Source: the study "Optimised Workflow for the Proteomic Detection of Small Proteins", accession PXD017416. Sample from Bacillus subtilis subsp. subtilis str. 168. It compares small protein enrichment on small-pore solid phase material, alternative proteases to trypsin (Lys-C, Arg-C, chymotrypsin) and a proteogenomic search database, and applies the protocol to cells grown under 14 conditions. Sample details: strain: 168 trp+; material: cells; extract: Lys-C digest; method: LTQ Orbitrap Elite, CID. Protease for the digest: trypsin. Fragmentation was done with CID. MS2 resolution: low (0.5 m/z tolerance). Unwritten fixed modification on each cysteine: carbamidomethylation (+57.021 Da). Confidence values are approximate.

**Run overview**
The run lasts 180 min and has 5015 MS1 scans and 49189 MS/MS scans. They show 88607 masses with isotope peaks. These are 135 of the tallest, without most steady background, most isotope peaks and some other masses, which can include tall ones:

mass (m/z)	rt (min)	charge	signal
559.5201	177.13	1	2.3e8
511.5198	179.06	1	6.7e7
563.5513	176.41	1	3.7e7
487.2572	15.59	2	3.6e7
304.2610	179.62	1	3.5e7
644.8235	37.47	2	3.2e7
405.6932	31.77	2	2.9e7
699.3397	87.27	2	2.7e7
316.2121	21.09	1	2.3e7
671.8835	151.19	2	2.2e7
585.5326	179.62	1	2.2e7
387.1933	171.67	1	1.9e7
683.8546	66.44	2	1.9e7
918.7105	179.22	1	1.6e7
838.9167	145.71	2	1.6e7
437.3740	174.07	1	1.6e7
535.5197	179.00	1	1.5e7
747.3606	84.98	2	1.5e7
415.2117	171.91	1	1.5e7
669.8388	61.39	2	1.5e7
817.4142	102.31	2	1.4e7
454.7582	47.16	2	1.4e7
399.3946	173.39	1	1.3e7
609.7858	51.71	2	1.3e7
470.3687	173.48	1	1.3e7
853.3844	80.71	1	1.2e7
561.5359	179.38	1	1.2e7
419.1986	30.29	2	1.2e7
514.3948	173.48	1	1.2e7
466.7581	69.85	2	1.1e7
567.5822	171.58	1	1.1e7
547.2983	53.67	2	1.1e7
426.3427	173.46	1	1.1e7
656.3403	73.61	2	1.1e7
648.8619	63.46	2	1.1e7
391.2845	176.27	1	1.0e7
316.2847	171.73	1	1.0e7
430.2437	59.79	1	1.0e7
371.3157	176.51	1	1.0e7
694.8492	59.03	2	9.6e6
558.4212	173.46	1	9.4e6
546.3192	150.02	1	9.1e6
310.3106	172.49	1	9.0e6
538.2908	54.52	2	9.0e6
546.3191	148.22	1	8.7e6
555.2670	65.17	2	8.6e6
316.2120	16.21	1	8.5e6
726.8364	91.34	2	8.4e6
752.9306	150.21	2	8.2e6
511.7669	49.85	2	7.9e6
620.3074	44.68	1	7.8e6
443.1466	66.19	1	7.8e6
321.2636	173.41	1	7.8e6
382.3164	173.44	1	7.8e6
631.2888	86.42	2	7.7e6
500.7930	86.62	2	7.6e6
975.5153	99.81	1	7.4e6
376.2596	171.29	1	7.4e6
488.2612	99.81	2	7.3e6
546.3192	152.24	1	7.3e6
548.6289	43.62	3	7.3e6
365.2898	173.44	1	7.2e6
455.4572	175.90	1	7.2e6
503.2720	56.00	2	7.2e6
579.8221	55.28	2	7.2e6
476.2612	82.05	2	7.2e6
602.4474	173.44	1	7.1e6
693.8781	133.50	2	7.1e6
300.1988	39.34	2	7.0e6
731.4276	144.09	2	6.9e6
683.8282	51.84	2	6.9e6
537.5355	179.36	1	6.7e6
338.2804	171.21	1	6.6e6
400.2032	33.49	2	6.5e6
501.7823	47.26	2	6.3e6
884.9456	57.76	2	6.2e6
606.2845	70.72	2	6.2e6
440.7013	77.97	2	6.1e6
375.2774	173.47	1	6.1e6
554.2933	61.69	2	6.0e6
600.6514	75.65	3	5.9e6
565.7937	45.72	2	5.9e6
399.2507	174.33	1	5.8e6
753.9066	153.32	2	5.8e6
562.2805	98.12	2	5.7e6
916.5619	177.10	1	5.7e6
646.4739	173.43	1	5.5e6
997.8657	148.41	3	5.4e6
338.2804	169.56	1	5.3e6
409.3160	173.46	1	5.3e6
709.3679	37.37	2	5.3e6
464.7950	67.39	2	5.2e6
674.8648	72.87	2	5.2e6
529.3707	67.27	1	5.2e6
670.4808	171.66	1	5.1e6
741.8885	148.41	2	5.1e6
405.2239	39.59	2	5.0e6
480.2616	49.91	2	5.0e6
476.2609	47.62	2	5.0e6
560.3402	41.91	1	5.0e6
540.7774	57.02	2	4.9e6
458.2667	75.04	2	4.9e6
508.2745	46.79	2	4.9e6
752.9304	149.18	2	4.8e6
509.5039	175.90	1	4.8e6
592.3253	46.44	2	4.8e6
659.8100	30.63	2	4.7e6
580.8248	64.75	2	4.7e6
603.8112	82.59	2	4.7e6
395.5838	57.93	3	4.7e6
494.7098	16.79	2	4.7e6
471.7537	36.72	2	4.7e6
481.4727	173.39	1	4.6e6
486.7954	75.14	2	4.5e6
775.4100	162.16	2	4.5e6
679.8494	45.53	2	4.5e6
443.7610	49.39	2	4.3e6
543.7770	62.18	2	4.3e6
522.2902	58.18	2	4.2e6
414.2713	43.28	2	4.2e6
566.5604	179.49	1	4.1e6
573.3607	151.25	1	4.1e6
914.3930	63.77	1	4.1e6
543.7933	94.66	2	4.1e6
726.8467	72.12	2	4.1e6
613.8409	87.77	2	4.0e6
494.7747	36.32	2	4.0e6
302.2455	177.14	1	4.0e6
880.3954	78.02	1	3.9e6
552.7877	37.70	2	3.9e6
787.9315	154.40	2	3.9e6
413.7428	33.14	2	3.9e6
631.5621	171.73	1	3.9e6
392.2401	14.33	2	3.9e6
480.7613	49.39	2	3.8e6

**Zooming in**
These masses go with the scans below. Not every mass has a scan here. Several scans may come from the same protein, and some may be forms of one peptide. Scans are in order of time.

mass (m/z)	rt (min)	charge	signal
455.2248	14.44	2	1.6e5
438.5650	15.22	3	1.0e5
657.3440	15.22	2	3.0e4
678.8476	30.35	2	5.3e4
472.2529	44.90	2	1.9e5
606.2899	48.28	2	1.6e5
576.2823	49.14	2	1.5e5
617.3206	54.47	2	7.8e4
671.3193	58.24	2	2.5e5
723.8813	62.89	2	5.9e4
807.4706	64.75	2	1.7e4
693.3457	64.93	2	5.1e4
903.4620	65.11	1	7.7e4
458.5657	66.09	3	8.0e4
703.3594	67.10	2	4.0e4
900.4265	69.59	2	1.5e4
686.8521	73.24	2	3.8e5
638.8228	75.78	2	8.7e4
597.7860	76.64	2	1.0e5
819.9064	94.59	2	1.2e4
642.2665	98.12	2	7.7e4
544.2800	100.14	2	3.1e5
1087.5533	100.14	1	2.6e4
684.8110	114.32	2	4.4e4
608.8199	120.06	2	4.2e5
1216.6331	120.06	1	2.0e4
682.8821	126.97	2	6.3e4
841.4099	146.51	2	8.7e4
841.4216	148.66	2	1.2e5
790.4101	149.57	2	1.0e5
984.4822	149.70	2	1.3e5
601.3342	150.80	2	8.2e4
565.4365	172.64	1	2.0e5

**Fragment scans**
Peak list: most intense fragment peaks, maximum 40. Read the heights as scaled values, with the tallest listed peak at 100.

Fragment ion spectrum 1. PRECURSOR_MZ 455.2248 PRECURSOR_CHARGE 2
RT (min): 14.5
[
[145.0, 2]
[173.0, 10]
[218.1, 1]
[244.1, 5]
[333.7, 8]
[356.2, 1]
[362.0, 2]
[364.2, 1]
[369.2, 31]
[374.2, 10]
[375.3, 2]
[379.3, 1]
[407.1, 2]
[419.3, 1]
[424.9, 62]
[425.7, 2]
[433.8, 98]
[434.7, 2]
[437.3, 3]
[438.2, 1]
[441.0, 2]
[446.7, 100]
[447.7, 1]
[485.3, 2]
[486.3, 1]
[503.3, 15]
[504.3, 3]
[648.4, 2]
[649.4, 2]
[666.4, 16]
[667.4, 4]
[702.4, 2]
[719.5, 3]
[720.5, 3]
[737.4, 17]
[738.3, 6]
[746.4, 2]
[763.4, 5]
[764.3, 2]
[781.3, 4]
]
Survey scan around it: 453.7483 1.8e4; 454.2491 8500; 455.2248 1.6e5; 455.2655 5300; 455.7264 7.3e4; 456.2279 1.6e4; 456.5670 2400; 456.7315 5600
Annotated peaks: {"b_1": 173.0, "y_2": 218.1, "b_2": 244.1, "y_5^2+": 333.7, "y_6^2+": 369.2, "y_3": 374.2, "y_3 isotope": 375.3, "b_3": 407.1, "y_4-H2O": 485.3, "y_4": 503.3, "y_4 isotope": 504.3, "y_5": 666.4, "y_5 isotope": 667.4, "y_6-H2O": 719.5, "y_6": 737.4, "y_6 isotope": 738.3, "b_6-NH3": 746.4, "b_6": 763.4, "b_6 isotope": 764.3}
ID: (+43.01)-EAYERAK
Certainty: 0.90

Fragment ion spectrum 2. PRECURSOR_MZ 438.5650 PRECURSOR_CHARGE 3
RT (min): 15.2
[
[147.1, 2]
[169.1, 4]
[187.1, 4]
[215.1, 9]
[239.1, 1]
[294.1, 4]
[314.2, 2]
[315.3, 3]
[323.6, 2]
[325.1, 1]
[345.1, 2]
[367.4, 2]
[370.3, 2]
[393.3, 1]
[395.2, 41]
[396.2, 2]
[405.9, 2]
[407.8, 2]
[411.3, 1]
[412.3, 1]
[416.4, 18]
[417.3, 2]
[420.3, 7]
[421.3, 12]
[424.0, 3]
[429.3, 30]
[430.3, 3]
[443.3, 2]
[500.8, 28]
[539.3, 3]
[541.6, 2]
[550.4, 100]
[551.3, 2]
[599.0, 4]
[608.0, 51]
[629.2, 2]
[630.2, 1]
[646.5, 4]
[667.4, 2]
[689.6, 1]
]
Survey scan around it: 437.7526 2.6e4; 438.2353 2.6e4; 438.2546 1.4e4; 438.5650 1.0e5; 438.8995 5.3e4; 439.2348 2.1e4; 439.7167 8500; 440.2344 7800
Annotated peaks: {"a_2": 187.1, "b_2": 215.1, "y_6^2+": 315.3, "y_10^3+": 367.4, "y_7-H2O^2+": 370.3, "b_4": 429.3, "b_4 isotope": 430.3, "y_9^2+": 500.8, "b_5-H2O": 539.3, "y_10^2+": 550.4, "y_11^2+": 608.0}
ID: VDVDQQPARGTK
Certainty: 0.99

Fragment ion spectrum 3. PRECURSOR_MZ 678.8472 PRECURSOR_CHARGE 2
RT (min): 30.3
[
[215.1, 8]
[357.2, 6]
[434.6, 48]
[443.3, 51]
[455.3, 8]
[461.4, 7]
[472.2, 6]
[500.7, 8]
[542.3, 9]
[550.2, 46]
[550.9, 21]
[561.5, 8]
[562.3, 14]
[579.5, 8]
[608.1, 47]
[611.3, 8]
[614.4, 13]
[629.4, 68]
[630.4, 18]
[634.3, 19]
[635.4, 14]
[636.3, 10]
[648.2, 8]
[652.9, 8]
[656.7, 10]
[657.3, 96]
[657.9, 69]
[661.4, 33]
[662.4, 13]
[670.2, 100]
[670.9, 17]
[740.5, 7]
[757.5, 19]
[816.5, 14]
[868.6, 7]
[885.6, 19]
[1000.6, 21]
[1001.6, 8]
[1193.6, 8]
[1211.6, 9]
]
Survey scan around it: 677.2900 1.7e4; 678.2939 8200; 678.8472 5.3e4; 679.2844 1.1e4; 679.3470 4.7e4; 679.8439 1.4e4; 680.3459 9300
Against scan 2, this peptide measures about 43.01 Da heavier. Recurring here: scan 2's y_10^2+ and y_11^2+. Shifted by that mass: scan 2's b_4 to 472.2.
Annotated peaks: {"b_3": 357.2, "y_8^2+": 443.3, "b_4-NH3": 455.3, "y_4": 461.4, "b_4": 472.2, "y_10^2+": 550.2, "y_11^2+": 608.1, "y_6-H2O": 611.3, "y_6": 629.4, "y_6 isotope": 630.4, "parent-H2O^2+": 670.2, "y_7-NH3": 740.5, "y_7": 757.5, "y_8": 885.6, "y_9": 1000.6, "y_9 isotope": 1001.6, "b_11-NH3": 1193.6}
ID: (+43.01)-VDVDQQPARGTK
Certainty: 0.90

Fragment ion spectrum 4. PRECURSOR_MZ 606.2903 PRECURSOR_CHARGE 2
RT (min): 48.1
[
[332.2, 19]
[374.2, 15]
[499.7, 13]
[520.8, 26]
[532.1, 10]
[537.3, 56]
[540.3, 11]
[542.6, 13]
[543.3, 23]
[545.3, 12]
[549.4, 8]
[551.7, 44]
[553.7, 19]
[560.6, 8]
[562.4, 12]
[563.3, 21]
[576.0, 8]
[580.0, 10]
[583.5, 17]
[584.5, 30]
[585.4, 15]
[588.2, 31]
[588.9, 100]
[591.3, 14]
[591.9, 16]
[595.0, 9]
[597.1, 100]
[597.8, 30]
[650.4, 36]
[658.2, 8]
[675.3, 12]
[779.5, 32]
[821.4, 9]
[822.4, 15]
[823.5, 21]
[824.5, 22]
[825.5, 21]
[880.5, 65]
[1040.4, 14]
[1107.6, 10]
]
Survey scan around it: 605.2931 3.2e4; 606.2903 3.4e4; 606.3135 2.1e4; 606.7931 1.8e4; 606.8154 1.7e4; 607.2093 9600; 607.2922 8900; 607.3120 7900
Annotated peaks: {"b_3": 332.2, "y_3": 374.2, "y_8^2+": 520.8, "y_4": 537.3, "y_9^2+": 549.4, "parent-H2O^2+": 597.1, "y_5": 650.4, "b_6-NH3": 658.2, "b_6": 675.3, "y_6": 779.5, "b_7-NH3": 821.4, "y_7": 880.5, "y_8": 1040.4}
ID: NGCTEIYNLK
Certainty: 0.99

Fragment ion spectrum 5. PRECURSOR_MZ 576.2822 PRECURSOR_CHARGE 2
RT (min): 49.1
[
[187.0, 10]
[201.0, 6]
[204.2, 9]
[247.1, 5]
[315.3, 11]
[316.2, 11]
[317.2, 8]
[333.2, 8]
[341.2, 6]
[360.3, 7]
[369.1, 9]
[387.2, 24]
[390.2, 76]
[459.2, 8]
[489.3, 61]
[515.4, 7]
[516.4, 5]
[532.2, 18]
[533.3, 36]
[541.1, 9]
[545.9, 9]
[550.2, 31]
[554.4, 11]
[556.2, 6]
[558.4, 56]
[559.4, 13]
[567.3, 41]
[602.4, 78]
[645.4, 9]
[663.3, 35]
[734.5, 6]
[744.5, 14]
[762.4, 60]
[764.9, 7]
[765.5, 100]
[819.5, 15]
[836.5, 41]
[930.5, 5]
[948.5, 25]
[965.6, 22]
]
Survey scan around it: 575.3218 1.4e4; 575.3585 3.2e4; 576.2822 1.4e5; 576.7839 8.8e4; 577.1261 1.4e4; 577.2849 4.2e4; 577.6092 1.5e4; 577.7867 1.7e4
Annotated peaks: {"b_2": 187.0, "y_2": 204.2, "y_3-H2O": 315.3, "b_3": 316.2, "y_3": 333.2, "b_4-H2O": 369.1, "b_4": 387.2, "y_4": 390.2, "y_5": 489.3, "b_5-H2O": 532.2, "y_10^2+": 541.1, "b_5": 550.2, "parent-H2O^2+": 567.3, "y_6": 602.4, "b_6-H2O": 645.4, "b_6": 663.3, "a_7": 734.5, "b_7-H2O": 744.5, "b_7": 762.4, "y_7": 765.5, "b_8 or y_8-NH3": 819.5, "y_8": 836.5, "b_9-H2O": 930.5, "b_9 or y_9-NH3": 948.5, "y_9": 965.6}
ID: ADEAYLVGEGK
Certainty: 0.99

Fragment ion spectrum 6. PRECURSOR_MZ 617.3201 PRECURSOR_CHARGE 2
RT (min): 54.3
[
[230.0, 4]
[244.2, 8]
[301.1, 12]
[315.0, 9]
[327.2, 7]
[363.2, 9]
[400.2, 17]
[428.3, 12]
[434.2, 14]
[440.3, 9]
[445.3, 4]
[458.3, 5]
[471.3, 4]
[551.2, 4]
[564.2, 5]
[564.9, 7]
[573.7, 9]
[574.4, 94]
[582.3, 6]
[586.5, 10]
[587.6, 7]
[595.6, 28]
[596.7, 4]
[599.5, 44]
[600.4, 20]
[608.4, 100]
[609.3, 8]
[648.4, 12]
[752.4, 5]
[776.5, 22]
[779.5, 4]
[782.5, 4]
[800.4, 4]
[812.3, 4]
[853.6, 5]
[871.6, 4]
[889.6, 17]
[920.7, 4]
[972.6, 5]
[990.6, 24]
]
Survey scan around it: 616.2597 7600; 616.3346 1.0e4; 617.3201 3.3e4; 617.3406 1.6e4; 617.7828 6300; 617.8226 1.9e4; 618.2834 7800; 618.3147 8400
Annotated peaks: {"b_2": 244.2, "b_3-H2O": 327.2, "y_3": 363.2, "y_4": 434.2, "b_4-H2O": 440.3, "y_8^2+": 445.3, "b_4": 458.3, "parent-H2O^2+": 608.4, "y_6": 648.4, "y_7": 776.5, "b_7-H2O": 782.5, "b_7": 800.4, "b_8-H2O": 853.6, "y_8": 889.6, "y_9-H2O": 972.6, "y_9": 990.6}
ID: DQTLQTIASEK
Certainty: 0.99

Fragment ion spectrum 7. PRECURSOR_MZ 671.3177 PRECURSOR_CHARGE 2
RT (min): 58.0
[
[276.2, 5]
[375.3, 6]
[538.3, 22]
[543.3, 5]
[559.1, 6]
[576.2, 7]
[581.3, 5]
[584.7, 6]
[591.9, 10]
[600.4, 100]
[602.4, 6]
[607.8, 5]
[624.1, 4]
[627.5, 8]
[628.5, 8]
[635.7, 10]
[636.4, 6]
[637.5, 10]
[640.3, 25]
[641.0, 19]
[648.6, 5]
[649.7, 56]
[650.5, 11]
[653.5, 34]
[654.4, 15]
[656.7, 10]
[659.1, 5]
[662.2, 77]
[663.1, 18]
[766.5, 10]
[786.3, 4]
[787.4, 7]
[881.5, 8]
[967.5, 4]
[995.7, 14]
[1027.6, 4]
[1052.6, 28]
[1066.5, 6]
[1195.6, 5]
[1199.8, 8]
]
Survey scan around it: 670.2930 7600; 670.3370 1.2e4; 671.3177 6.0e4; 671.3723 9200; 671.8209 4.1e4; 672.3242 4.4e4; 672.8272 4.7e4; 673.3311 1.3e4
Annotated peaks: {"y_2": 276.2, "y_3": 375.3, "y_4": 538.3, "b_6": 576.2, "y_10^2+": 600.4, "y_5": 637.5, "parent-H2O^2+": 662.2, "y_6": 766.5, "b_8-H2O": 786.3, "b_8-NH3": 787.4, "y_7": 881.5, "b_9": 967.5, "y_8": 995.7, "y_9": 1052.6, "b_10": 1066.5, "b_11": 1195.6, "y_10": 1199.8}
ID: AAFGNDEVYVEK
Certainty: 0.99

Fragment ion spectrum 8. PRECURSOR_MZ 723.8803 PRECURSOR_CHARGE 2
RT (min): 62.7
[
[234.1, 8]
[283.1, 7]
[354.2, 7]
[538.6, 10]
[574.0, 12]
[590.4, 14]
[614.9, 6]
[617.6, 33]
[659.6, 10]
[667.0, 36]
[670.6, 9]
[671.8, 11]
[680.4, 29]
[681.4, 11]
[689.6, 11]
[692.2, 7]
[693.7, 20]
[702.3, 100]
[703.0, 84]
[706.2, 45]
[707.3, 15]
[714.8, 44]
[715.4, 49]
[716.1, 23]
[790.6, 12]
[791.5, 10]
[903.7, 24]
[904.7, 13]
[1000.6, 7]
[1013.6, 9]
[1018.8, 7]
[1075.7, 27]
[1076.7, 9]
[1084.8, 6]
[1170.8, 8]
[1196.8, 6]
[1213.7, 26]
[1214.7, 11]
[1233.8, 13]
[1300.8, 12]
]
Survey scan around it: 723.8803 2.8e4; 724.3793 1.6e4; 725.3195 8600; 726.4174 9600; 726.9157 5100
Annotated peaks: {"b_3-H2O": 283.1, "b_4-H2O": 354.2, "y_10^2+": 538.6, "y_11^2+": 574.0, "y_5": 590.4, "y_12^2+": 617.6, "y_13^2+": 667.0, "y_6": 689.6, "parent-H2O^2+": 714.8, "y_7": 790.6, "y_8": 903.7, "y_8 isotope": 904.7, "y_9-H2O": 1000.6, "b_10": 1013.6, "y_9": 1018.8, "y_10": 1075.7, "y_10 isotope": 1076.7, "b_11": 1084.8, "b_12-NH3": 1196.8, "b_12": 1213.7, "b_12 isotope": 1214.7, "y_12": 1233.8, "b_13": 1300.8}
ID: (+43.01)-AVSAGDLTVRAESK
Certainty: 0.90

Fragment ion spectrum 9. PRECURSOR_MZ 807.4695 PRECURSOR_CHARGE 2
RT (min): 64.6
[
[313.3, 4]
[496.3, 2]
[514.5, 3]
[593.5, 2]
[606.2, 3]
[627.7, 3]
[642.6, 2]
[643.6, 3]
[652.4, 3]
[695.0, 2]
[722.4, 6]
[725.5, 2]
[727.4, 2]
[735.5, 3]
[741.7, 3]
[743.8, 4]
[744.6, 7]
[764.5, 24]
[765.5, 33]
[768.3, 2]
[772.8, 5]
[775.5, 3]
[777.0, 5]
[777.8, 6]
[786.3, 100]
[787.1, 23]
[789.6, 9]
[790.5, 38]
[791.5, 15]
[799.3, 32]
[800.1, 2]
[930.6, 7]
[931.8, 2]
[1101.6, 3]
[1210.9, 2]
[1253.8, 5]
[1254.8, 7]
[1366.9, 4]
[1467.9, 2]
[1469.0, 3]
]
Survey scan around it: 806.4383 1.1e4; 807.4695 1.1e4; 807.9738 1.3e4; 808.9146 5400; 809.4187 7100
Annotated peaks: {"b_3": 313.3, "b_5-NH3": 496.3, "y_6-H2O": 727.4, "y_8": 930.6, "y_8 isotope": 931.8, "y_9": 1101.6, "b_11": 1253.8, "b_12": 1366.9, "b_13": 1467.9}
ID: AIQLSK(+43.01)GQRIDLTK
Certainty: 0.35
Alternatives: (+43.01)-AIQLSKGQRIDLTK (prob. 0.05)

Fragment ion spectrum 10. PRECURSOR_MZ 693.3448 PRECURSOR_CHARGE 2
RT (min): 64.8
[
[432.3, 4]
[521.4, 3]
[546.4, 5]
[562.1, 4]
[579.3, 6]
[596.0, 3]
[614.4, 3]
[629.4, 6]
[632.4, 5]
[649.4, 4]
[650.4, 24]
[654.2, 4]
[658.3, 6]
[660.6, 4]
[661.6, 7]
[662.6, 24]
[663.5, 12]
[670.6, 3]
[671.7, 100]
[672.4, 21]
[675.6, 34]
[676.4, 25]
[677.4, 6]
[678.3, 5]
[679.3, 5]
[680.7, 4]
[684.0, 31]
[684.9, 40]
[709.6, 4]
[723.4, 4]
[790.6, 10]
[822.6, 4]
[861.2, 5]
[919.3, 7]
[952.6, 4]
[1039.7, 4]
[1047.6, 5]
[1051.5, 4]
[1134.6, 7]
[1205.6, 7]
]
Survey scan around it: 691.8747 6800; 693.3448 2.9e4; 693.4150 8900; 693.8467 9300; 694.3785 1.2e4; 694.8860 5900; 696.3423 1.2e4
Annotated peaks: {"y_4": 432.3, "y_5": 546.4, "b_5-NH3": 579.3, "parent-H2O^2+": 684.0, "y_7": 790.6, "y_9": 1047.6, "y_10": 1134.6, "y_11": 1205.6}
ID: (+43.01)-HASQELMNTIAK
Certainty: 0.90

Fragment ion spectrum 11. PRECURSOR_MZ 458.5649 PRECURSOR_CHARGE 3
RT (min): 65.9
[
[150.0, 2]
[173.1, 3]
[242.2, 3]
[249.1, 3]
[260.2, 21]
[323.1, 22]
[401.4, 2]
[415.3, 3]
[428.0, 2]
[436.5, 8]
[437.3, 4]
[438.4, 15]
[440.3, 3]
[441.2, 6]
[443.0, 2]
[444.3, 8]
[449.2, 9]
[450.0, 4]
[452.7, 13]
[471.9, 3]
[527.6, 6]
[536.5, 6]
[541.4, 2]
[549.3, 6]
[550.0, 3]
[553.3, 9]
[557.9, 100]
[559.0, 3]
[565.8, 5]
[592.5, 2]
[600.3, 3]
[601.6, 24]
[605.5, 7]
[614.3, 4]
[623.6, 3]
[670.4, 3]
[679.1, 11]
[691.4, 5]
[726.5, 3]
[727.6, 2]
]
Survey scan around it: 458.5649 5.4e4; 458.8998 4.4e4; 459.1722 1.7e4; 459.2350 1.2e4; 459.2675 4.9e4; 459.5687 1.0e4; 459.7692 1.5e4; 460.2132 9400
Annotated peaks: {"b_1": 173.1, "y_2-H2O": 242.2, "y_2": 260.2, "y_7^2+": 444.3, "parent-H2O^3+": 452.7, "b_9^2+": 557.9, "y_9^2+": 565.8, "b_5": 600.3, "y_10^2+": 601.6, "b_10^2+": 614.3}
ID: (+43.01)-EASRLFHDDIK
Certainty: 0.90

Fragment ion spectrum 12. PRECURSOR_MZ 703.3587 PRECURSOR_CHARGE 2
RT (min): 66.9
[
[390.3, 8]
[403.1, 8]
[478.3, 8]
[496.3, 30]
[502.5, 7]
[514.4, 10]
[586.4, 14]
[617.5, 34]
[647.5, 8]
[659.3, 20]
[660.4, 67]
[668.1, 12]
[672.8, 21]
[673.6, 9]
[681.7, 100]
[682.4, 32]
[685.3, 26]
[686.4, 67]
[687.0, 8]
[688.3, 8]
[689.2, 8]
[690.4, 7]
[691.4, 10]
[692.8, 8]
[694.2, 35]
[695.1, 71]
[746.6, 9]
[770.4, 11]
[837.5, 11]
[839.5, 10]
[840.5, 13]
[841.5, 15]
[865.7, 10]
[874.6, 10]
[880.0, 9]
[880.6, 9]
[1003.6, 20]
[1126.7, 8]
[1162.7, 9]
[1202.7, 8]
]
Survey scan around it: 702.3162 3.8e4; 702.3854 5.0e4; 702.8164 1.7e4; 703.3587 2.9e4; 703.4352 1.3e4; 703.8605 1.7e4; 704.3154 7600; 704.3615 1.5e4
Annotated peaks: {"b_3": 403.1, "y_9^2+": 502.5, "b_4-H2O": 514.4, "y_11^2+": 617.5, "y_6": 647.5, "b_5": 660.4, "parent-H2O^2+": 694.2, "y_7": 746.6, "y_8": 874.6, "y_9": 1003.6, "b_10": 1202.7}
ID: (+43.01)-EMVEQVRLSSGK
Certainty: 0.85

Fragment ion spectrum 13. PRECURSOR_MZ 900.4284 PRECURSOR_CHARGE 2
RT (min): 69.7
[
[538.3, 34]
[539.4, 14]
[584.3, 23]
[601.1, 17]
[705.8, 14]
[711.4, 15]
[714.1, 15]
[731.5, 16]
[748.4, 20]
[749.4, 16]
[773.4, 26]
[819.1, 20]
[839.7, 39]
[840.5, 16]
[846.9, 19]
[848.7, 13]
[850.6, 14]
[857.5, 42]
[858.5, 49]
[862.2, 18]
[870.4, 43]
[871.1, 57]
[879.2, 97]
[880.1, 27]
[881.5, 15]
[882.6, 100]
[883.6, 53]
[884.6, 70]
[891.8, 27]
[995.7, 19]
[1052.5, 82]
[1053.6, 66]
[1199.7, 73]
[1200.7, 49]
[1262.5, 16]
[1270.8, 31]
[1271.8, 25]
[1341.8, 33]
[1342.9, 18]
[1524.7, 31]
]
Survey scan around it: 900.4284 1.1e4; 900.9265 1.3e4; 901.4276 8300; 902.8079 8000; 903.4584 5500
Compared with scan 7, the neutral mass is about 458.22 Da heavier. Shared peaks include that scan's y_4, y_7, y_8, y_9 and y_10. Moved by the same mass: scan 7's b_10 to 1524.7 (b_14 here).
Annotated peaks: {"y_4": 538.3, "y_4 isotope": 539.4, "b_6-NH3": 584.3, "b_6": 601.1, "b_7-NH3": 731.5, "b_7": 748.4, "y_7": 881.5, "y_8": 995.7, "y_9": 1052.5, "y_9 isotope": 1053.6, "y_10": 1199.7, "y_10 isotope": 1200.7, "b_12": 1262.5, "y_11": 1270.8, "y_11 isotope": 1271.8, "y_12": 1341.8, "y_12 isotope": 1342.9, "b_14": 1524.7}
ID: SEAK(+43.01)AAFGNDEVYVEK
Certainty: 0.50
Alternatives: (+43.01)-SEAKAAFGNDEVYVEK (prob. 0.30)

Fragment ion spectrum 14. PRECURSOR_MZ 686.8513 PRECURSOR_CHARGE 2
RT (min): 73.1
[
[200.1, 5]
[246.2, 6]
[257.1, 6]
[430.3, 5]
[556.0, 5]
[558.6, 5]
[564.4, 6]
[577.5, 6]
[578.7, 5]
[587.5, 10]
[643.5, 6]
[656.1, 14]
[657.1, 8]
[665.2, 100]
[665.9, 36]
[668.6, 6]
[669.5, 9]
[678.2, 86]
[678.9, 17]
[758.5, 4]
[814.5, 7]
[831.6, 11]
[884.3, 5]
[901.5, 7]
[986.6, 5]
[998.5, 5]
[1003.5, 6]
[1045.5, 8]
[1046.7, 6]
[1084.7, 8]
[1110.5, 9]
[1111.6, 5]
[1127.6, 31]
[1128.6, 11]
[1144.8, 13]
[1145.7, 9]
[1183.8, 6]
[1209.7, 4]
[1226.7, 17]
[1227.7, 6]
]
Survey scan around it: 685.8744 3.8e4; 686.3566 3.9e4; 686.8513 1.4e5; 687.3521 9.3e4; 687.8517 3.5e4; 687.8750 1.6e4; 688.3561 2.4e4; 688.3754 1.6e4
Annotated peaks: {"b_2": 200.1, "y_2": 246.2, "b_3": 257.1, "b_10^2+": 564.4, "y_10^2+": 587.5, "parent-H2O^2+": 678.2, "y_6-NH3": 814.5, "y_6": 831.6, "b_8": 884.3, "y_8-NH3": 986.6, "b_9": 998.5, "y_8": 1003.5, "b_10-NH3": 1110.5, "b_10-NH3 isotope": 1111.6, "b_10": 1127.6, "b_10 isotope": 1128.6, "b_11-NH3": 1209.7, "b_11": 1226.7, "b_11 isotope": 1227.7}
ID: (+43.01)-GVGLGDRWNEVK
Certainty: 0.85

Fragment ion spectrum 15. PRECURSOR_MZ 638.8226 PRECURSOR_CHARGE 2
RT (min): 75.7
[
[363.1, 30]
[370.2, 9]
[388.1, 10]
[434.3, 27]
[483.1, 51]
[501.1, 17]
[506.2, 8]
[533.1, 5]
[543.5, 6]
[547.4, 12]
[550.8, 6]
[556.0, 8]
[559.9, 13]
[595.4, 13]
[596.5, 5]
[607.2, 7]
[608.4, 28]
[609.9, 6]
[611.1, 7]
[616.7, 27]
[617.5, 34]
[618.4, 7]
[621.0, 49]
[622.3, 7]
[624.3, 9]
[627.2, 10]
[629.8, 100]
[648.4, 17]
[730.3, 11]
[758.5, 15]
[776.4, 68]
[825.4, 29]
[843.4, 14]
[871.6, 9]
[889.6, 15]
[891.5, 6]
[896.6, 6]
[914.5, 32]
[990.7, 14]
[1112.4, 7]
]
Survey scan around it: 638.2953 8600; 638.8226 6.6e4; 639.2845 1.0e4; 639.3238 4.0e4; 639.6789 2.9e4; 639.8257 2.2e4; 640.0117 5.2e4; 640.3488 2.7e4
Relative to scan 6, the neutral mass is about 43.00 Da heavier. Recurring here: scan 6's y_3, y_4, y_6, y_7, y_8 and y_9. Moved by the same mass: scan 6's b_4 to 501.1, b_7 to 843.4.
Annotated peaks: {"y_3": 363.1, "b_3-H2O": 370.2, "b_3": 388.1, "y_4": 434.3, "b_4-H2O": 483.1, "b_4": 501.1, "y_5": 547.4, "y_10-H2O^2+": 550.8, "y_10^2+": 559.9, "b_5-H2O": 611.1, "parent-H2O^2+": 629.8, "y_6": 648.4, "b_6": 730.3, "y_7-H2O": 758.5, "y_7": 776.4, "b_7-H2O": 825.4, "b_7": 843.4, "y_8-H2O": 871.6, "y_8": 889.6, "b_8-H2O": 896.6, "b_8": 914.5, "y_9": 990.7, "b_10-H2O": 1112.4}
ID: (+43.01)-DQTLQTIASEK
Certainty: 0.90

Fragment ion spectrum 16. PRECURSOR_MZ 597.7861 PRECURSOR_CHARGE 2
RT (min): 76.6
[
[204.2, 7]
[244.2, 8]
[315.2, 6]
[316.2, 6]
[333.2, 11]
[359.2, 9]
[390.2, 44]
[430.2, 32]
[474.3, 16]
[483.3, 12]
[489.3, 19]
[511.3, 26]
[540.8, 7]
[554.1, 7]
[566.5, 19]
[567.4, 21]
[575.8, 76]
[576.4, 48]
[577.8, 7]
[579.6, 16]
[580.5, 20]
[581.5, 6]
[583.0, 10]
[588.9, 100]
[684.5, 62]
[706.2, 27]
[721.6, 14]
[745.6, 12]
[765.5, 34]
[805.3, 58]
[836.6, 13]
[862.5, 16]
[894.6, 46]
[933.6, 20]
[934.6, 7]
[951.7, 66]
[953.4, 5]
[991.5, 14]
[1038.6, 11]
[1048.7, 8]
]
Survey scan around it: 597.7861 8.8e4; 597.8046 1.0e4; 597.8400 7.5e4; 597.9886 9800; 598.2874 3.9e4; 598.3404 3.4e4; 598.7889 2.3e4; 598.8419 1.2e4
Relative to scan 5, this peptide measures about 43.01 Da heavier. The peaks in common include scan 5's y_2, y_3, y_4, y_5, y_7, y_8 and y_10^2+. Moved by the same mass: scan 5's b_3 to 359.2, b_4 to 430.2, b_6 to 706.2, b_7 to 805.3.
Annotated peaks: {"y_2": 204.2, "y_3-H2O": 315.2, "y_3-NH3": 316.2, "y_3": 333.2, "b_3": 359.2, "y_4": 390.2, "b_4": 430.2, "y_9-H2O^2+": 474.3, "y_9^2+": 483.3, "y_5": 489.3, "y_10^2+": 540.8, "parent-H2O^2+": 588.9, "b_6": 706.2, "y_7": 765.5, "b_7": 805.3, "y_8": 836.6, "b_8": 862.5, "b_9": 991.5}
ID: (+43.01)-ADEAYLVGEGK
Certainty: 0.85

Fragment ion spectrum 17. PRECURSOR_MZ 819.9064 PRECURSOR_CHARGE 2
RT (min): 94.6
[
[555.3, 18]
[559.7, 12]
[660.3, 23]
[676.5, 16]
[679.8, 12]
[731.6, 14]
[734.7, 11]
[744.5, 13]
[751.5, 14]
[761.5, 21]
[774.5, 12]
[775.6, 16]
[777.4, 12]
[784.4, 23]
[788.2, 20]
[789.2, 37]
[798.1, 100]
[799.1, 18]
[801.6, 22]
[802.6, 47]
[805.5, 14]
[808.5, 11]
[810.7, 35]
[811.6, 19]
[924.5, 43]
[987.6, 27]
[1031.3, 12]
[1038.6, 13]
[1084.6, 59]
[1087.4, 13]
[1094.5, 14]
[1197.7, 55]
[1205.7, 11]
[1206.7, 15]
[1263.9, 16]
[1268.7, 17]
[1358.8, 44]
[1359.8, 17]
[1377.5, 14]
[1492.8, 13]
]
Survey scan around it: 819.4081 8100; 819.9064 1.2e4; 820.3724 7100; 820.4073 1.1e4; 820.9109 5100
Annotated peaks: {"b_6": 555.3, "y_6": 660.3, "y_7": 761.5, "parent-H2O^2+": 810.7, "y_8": 924.5, "y_9": 1084.6, "y_10": 1197.7, "y_11": 1268.7, "b_14": 1492.8}
ID: VAEAAICYTGDILDK
Certainty: 0.99

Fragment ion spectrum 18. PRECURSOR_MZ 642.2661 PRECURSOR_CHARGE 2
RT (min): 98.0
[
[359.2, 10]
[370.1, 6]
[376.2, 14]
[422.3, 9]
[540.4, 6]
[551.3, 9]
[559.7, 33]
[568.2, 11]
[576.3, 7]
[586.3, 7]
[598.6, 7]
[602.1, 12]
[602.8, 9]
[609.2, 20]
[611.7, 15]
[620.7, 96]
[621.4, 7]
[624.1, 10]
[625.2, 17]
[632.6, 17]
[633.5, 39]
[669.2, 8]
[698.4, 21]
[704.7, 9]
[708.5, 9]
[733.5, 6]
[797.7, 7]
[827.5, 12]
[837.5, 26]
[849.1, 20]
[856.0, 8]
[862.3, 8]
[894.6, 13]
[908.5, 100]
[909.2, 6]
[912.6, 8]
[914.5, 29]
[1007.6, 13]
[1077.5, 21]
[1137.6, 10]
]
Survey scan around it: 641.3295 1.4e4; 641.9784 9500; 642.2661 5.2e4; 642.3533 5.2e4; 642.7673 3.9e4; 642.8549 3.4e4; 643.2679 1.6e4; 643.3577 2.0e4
Annotated peaks: {"b_2": 370.1, "y_4": 422.3, "y_5": 551.3, "b_4-H2O": 568.2, "b_4": 586.3, "parent-H2O^2+": 633.5, "y_6": 698.4, "b_5": 733.5, "y_7": 827.5, "b_6": 862.3, "y_8": 914.5, "y_9": 1077.5, "b_9": 1137.6}
ID: (+43.01)-YYSEFESGMK
Certainty: 0.85

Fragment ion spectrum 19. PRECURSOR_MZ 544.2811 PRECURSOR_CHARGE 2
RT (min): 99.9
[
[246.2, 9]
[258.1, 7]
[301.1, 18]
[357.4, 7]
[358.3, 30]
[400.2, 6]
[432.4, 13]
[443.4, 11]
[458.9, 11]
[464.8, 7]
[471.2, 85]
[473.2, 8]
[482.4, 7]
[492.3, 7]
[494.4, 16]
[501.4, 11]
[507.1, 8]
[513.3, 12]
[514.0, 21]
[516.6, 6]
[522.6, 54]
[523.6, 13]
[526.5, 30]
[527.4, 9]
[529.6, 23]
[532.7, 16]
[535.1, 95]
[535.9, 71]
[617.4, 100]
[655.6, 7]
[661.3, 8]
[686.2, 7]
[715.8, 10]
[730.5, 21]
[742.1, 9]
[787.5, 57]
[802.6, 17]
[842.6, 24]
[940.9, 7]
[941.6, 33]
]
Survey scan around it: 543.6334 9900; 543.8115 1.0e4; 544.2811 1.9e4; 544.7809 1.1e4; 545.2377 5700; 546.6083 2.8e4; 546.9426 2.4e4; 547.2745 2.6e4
Annotated peaks: {"y_2": 246.2, "b_3": 301.1, "b_4": 358.3, "y_3": 432.4, "y_8^2+": 458.9, "b_5": 471.2, "y_9^2+": 494.4, "parent-H2O^2+": 535.1, "y_5": 617.4, "y_6": 730.5, "y_7": 787.5, "b_8": 842.6, "b_9": 941.6}
ID: (+43.01)-GAEGLANWVK
Certainty: 0.90

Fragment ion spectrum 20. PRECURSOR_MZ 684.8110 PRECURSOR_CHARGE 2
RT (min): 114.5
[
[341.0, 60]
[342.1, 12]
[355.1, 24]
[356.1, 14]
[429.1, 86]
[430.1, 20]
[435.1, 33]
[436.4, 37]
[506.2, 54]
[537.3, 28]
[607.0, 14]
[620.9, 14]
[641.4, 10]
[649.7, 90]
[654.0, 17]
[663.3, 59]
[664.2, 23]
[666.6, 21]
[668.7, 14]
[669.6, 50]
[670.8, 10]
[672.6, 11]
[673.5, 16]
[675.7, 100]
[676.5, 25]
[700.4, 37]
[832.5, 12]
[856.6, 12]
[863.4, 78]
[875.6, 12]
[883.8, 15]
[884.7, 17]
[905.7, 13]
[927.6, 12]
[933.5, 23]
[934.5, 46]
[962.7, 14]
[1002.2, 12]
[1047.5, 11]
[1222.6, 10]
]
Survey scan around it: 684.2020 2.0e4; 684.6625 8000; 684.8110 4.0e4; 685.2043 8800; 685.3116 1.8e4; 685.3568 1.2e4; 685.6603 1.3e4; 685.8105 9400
Annotated peaks: {"b_3": 435.1, "y_4": 436.4, "b_4": 506.2, "y_5": 537.3, "a_5": 641.4, "parent-H2O^2+": 675.7, "y_6": 700.4, "b_6": 832.5, "y_7": 863.4, "b_7": 933.5, "y_8": 934.5, "y_9": 1047.5, "b_10": 1222.6}
ID: (+43.01)-YDLAYYTSMAK
Certainty: 0.85

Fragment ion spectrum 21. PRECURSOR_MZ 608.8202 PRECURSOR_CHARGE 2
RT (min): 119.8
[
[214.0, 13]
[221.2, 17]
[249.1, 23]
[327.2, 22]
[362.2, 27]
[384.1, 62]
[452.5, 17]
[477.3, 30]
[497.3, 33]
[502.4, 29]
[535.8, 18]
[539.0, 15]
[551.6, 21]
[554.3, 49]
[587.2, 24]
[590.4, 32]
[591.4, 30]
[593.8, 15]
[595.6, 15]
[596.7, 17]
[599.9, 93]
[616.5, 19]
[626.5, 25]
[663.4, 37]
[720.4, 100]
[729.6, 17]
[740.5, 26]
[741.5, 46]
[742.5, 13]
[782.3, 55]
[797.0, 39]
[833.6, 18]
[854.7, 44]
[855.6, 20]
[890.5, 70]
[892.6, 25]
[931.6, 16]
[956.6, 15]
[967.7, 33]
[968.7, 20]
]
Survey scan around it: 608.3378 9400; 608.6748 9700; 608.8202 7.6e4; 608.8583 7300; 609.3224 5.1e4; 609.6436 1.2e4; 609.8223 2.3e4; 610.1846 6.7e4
Annotated peaks: {"b_2": 214.0, "b_3": 327.2, "y_3": 362.2, "b_4": 384.1, "y_4": 477.3, "b_5": 497.3, "y_9^2+": 502.4, "b_6": 554.3, "parent-H2O^2+": 599.9, "y_5": 663.4, "y_6": 720.4, "b_7": 740.5, "y_7": 833.6, "y_8": 890.5, "b_9": 956.6}
ID: (+43.01)-AVIGLGWDTNK
Certainty: 0.90

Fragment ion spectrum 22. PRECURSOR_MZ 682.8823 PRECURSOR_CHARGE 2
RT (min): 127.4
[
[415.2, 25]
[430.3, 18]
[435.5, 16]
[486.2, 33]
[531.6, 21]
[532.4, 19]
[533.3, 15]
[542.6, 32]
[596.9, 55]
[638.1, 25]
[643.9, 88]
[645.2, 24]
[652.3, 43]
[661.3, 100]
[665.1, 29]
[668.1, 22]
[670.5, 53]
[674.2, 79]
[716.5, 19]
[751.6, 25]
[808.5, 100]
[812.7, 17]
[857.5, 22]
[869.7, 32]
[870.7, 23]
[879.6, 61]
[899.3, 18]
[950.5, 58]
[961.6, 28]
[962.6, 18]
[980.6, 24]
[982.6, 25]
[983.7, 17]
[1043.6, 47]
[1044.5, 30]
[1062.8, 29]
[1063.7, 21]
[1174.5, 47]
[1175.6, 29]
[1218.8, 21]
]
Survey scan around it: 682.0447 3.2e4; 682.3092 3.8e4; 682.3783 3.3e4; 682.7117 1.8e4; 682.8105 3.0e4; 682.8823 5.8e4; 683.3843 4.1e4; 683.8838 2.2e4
Annotated peaks: {"b_3": 415.2, "y_4": 430.3, "b_4": 486.2, "y_12^2+": 596.9, "parent-H2O^2+": 674.2, "y_7": 751.6, "y_8": 808.5, "y_9": 879.6, "y_10": 950.5, "b_12": 1218.8}
ID: (+43.01)-ELEAAGAHILGIK
Certainty: 0.65

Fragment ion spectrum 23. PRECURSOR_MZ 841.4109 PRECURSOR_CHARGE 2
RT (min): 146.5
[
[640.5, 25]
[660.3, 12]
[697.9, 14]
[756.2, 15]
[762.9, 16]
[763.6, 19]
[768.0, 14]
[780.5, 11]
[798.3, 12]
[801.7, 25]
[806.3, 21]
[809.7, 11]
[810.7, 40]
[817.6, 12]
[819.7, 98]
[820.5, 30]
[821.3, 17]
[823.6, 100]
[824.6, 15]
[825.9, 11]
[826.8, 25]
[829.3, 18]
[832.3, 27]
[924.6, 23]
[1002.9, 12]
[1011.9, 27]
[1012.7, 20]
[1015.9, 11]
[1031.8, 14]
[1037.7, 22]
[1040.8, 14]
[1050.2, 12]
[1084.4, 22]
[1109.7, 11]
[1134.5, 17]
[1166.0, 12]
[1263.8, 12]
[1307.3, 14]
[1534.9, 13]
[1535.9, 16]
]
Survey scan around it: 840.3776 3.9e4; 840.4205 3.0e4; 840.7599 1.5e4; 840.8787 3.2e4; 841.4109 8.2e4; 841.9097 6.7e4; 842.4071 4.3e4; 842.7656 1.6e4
Annotated peaks: {"y_6": 660.3, "parent-H2O^2+": 832.3, "y_8": 924.6, "y_9": 1084.4, "b_14": 1535.9}
ID: (+43.01)-VAEAAICYTGDILDK
Certainty: 0.30

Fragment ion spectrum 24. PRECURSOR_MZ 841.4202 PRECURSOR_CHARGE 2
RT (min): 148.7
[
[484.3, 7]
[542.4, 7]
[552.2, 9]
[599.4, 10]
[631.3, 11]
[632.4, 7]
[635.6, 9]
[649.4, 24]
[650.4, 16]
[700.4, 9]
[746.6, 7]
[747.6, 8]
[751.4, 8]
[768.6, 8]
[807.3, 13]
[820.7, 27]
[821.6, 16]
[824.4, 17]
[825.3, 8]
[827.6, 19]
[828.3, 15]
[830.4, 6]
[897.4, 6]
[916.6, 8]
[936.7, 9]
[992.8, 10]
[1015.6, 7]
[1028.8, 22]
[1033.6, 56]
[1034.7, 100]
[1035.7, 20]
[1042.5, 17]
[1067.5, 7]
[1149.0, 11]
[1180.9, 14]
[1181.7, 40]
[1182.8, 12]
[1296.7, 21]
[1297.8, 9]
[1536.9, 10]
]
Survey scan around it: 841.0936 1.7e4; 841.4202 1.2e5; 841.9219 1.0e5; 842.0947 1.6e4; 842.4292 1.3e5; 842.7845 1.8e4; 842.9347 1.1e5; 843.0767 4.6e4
Annotated peaks: {"b_5-H2O": 484.3, "b_6-H2O": 631.3, "y_5": 635.6, "b_6": 649.4, "y_7": 821.6, "y_8": 936.7, "y_9-H2O": 1015.6, "y_9": 1033.6, "y_10": 1180.9}
ID: GESLDFPDSVVELFK
Certainty: 0.90

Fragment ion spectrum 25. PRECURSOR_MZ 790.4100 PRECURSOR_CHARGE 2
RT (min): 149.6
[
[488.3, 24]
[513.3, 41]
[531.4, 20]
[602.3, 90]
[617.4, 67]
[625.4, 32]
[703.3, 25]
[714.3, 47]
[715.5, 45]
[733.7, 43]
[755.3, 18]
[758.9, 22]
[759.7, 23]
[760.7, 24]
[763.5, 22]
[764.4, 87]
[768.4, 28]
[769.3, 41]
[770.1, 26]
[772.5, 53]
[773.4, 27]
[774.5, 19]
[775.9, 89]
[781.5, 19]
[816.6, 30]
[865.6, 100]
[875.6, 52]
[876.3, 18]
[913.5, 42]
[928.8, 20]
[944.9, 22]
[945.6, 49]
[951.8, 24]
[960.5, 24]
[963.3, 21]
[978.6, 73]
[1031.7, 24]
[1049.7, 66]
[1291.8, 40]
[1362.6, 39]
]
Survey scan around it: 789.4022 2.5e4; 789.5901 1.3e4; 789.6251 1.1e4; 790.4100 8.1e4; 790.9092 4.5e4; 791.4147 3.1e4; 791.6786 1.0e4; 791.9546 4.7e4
Annotated peaks: {"y_5": 488.3, "b_4-H2O": 513.3, "b_4": 531.4, "b_5": 602.3, "y_6": 617.4, "y_7": 764.4, "parent-H2O^2+": 781.5, "b_7": 816.6, "y_8": 865.6, "b_8-H2O": 945.6, "y_9-H2O": 960.5, "y_9": 978.6, "y_10-H2O": 1031.7, "y_10": 1049.7, "b_11": 1291.8}
ID: (+43.01)-LSTWALTFEQAAAK
Certainty: 0.85

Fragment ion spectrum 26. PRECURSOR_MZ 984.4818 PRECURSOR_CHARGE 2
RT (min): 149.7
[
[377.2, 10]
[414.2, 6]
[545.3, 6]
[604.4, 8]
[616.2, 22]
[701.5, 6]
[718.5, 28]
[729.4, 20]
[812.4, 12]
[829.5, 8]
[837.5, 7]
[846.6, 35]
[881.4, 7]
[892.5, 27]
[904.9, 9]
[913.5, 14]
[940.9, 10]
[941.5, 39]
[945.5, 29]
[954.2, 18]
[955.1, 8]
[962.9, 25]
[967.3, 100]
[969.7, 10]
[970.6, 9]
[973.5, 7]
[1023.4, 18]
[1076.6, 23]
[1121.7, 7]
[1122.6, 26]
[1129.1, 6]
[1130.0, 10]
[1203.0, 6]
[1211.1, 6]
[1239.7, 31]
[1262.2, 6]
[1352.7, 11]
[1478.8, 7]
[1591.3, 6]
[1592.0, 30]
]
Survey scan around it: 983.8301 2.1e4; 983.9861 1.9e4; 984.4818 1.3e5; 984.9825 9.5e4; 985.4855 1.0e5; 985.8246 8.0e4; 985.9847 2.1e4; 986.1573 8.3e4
Annotated peaks: {"y_3": 377.2, "b_4": 414.2, "b_5": 545.3, "y_5": 604.4, "b_6": 616.2, "y_6": 718.5, "b_7": 729.4, "y_7-NH3": 829.5, "y_7": 846.6, "b_8": 892.5, "y_16^2+": 913.5, "y_8": 945.5, "b_9": 1023.4, "y_9": 1076.6, "b_10": 1122.6, "y_10": 1239.7, "y_11": 1352.7, "b_13": 1478.8, "b_14": 1592.0}
ID: (+43.01)-VVGDMALYMVQNNLTEK
Certainty: 0.90

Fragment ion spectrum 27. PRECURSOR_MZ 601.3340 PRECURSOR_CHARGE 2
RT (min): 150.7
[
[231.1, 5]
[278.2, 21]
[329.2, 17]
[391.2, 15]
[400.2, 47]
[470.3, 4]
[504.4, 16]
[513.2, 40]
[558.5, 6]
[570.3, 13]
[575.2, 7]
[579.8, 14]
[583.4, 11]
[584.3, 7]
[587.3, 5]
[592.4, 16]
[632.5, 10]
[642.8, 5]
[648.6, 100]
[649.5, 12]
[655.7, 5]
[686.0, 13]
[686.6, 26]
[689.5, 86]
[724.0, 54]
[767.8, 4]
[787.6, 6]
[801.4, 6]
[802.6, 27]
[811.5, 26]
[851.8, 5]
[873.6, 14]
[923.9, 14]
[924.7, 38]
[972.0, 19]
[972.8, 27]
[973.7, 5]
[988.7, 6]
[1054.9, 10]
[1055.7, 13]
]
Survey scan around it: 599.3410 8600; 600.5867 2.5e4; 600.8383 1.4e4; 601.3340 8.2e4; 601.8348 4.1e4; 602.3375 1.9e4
Annotated peaks: {"y_2": 278.2, "b_3": 329.2, "y_3": 391.2, "b_4": 400.2, "y_4": 504.4, "b_5": 513.2, "b_6": 570.3, "parent-H2O^2+": 592.4, "y_5": 632.5, "y_6": 689.5, "y_7": 802.6, "b_8": 811.5, "y_8": 873.6, "b_9": 924.7, "y_9": 988.7, "b_10": 1055.7}
ID: (+43.01)-GLDALGQLLMK
Certainty: 0.90

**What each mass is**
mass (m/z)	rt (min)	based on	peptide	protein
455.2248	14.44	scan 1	(+43.01)-EAYERAK	pyc
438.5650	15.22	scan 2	VDVDQQPARGTK	pyc
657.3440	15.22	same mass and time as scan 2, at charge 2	VDVDQQPARGTK	pyc
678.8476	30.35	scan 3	(+43.01)-VDVDQQPARGTK	pyc
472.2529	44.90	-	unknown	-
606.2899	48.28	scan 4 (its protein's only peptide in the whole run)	NGCTEIYNLK	yqhL (rests on one peptide)
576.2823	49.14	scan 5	ADEAYLVGEGK	pyc
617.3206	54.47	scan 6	DQTLQTIASEK	mcpC
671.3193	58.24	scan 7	AAFGNDEVYVEK	pyc
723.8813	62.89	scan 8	(+43.01)-AVSAGDLTVRAESK	mcpC
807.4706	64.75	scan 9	AIQLSK(+43.01)GQRIDLTK (only a guess)	yceE, if the peptide is right
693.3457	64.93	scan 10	(+43.01)-HASQELMNTIAK	mcpC
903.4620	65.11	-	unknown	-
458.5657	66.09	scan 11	(+43.01)-EASRLFHDDIK	mcpC
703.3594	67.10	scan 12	(+43.01)-EMVEQVRLSSGK	mcpC
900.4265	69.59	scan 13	SEAK(+43.01)AAFGNDEVYVEK (uncertain)	pyc, if the peptide is right
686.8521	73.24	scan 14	(+43.01)-GVGLGDRWNEVK	pyc
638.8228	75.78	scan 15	(+43.01)-DQTLQTIASEK	mcpC
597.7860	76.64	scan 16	(+43.01)-ADEAYLVGEGK	pyc
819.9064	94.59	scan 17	VAEAAICYTGDILDK	pyc
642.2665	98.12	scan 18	(+43.01)-YYSEFESGMK	pyc
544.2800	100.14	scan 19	(+43.01)-GAEGLANWVK	pyc
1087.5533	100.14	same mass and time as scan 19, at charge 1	(+43.01)-GAEGLANWVK	pyc
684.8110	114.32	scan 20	(+43.01)-YDLAYYTSMAK	pyc
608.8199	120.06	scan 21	(+43.01)-AVIGLGWDTNK	yceE
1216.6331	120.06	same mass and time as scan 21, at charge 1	(+43.01)-AVIGLGWDTNK	yceE
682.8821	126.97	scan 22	(+43.01)-ELEAAGAHILGIK (uncertain)	pyc, if the peptide is right
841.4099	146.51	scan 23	(+43.01)-VAEAAICYTGDILDK (only a guess)	pyc, if the peptide is right
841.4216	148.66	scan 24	GESLDFPDSVVELFK	pyc
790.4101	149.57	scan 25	(+43.01)-LSTWALTFEQAAAK	pyc
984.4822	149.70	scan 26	(+43.01)-VVGDMALYMVQNNLTEK	pyc
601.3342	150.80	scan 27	(+43.01)-GLDALGQLLMK	mcpC
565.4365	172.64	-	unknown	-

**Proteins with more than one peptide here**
- Scans 1, 2, 3, 5, 7, 14, 16, 17, 18, 19, 20, 24, 25 and 26: 12 peptides of Pyruvate carboxylase (pyc, Q9KWU4). These scans cover residues 49-59, 184-190, 195-206, 400-413, 502-513, 520-529, 670-684, 689-699, 814-823, 848-859, 881-897 and 903-917 of its 1148 residues. Scans 13, 22 and 23 may belong here too.
- Scans 6, 8, 10, 11, 12, 15 and 27: 6 peptides of Methyl-accepting chemotaxis protein McpC (mcpC, P54576). These scans cover residues 85-95, 225-235, 313-326, 347-358, 436-446 and 641-652 of its 655 residues.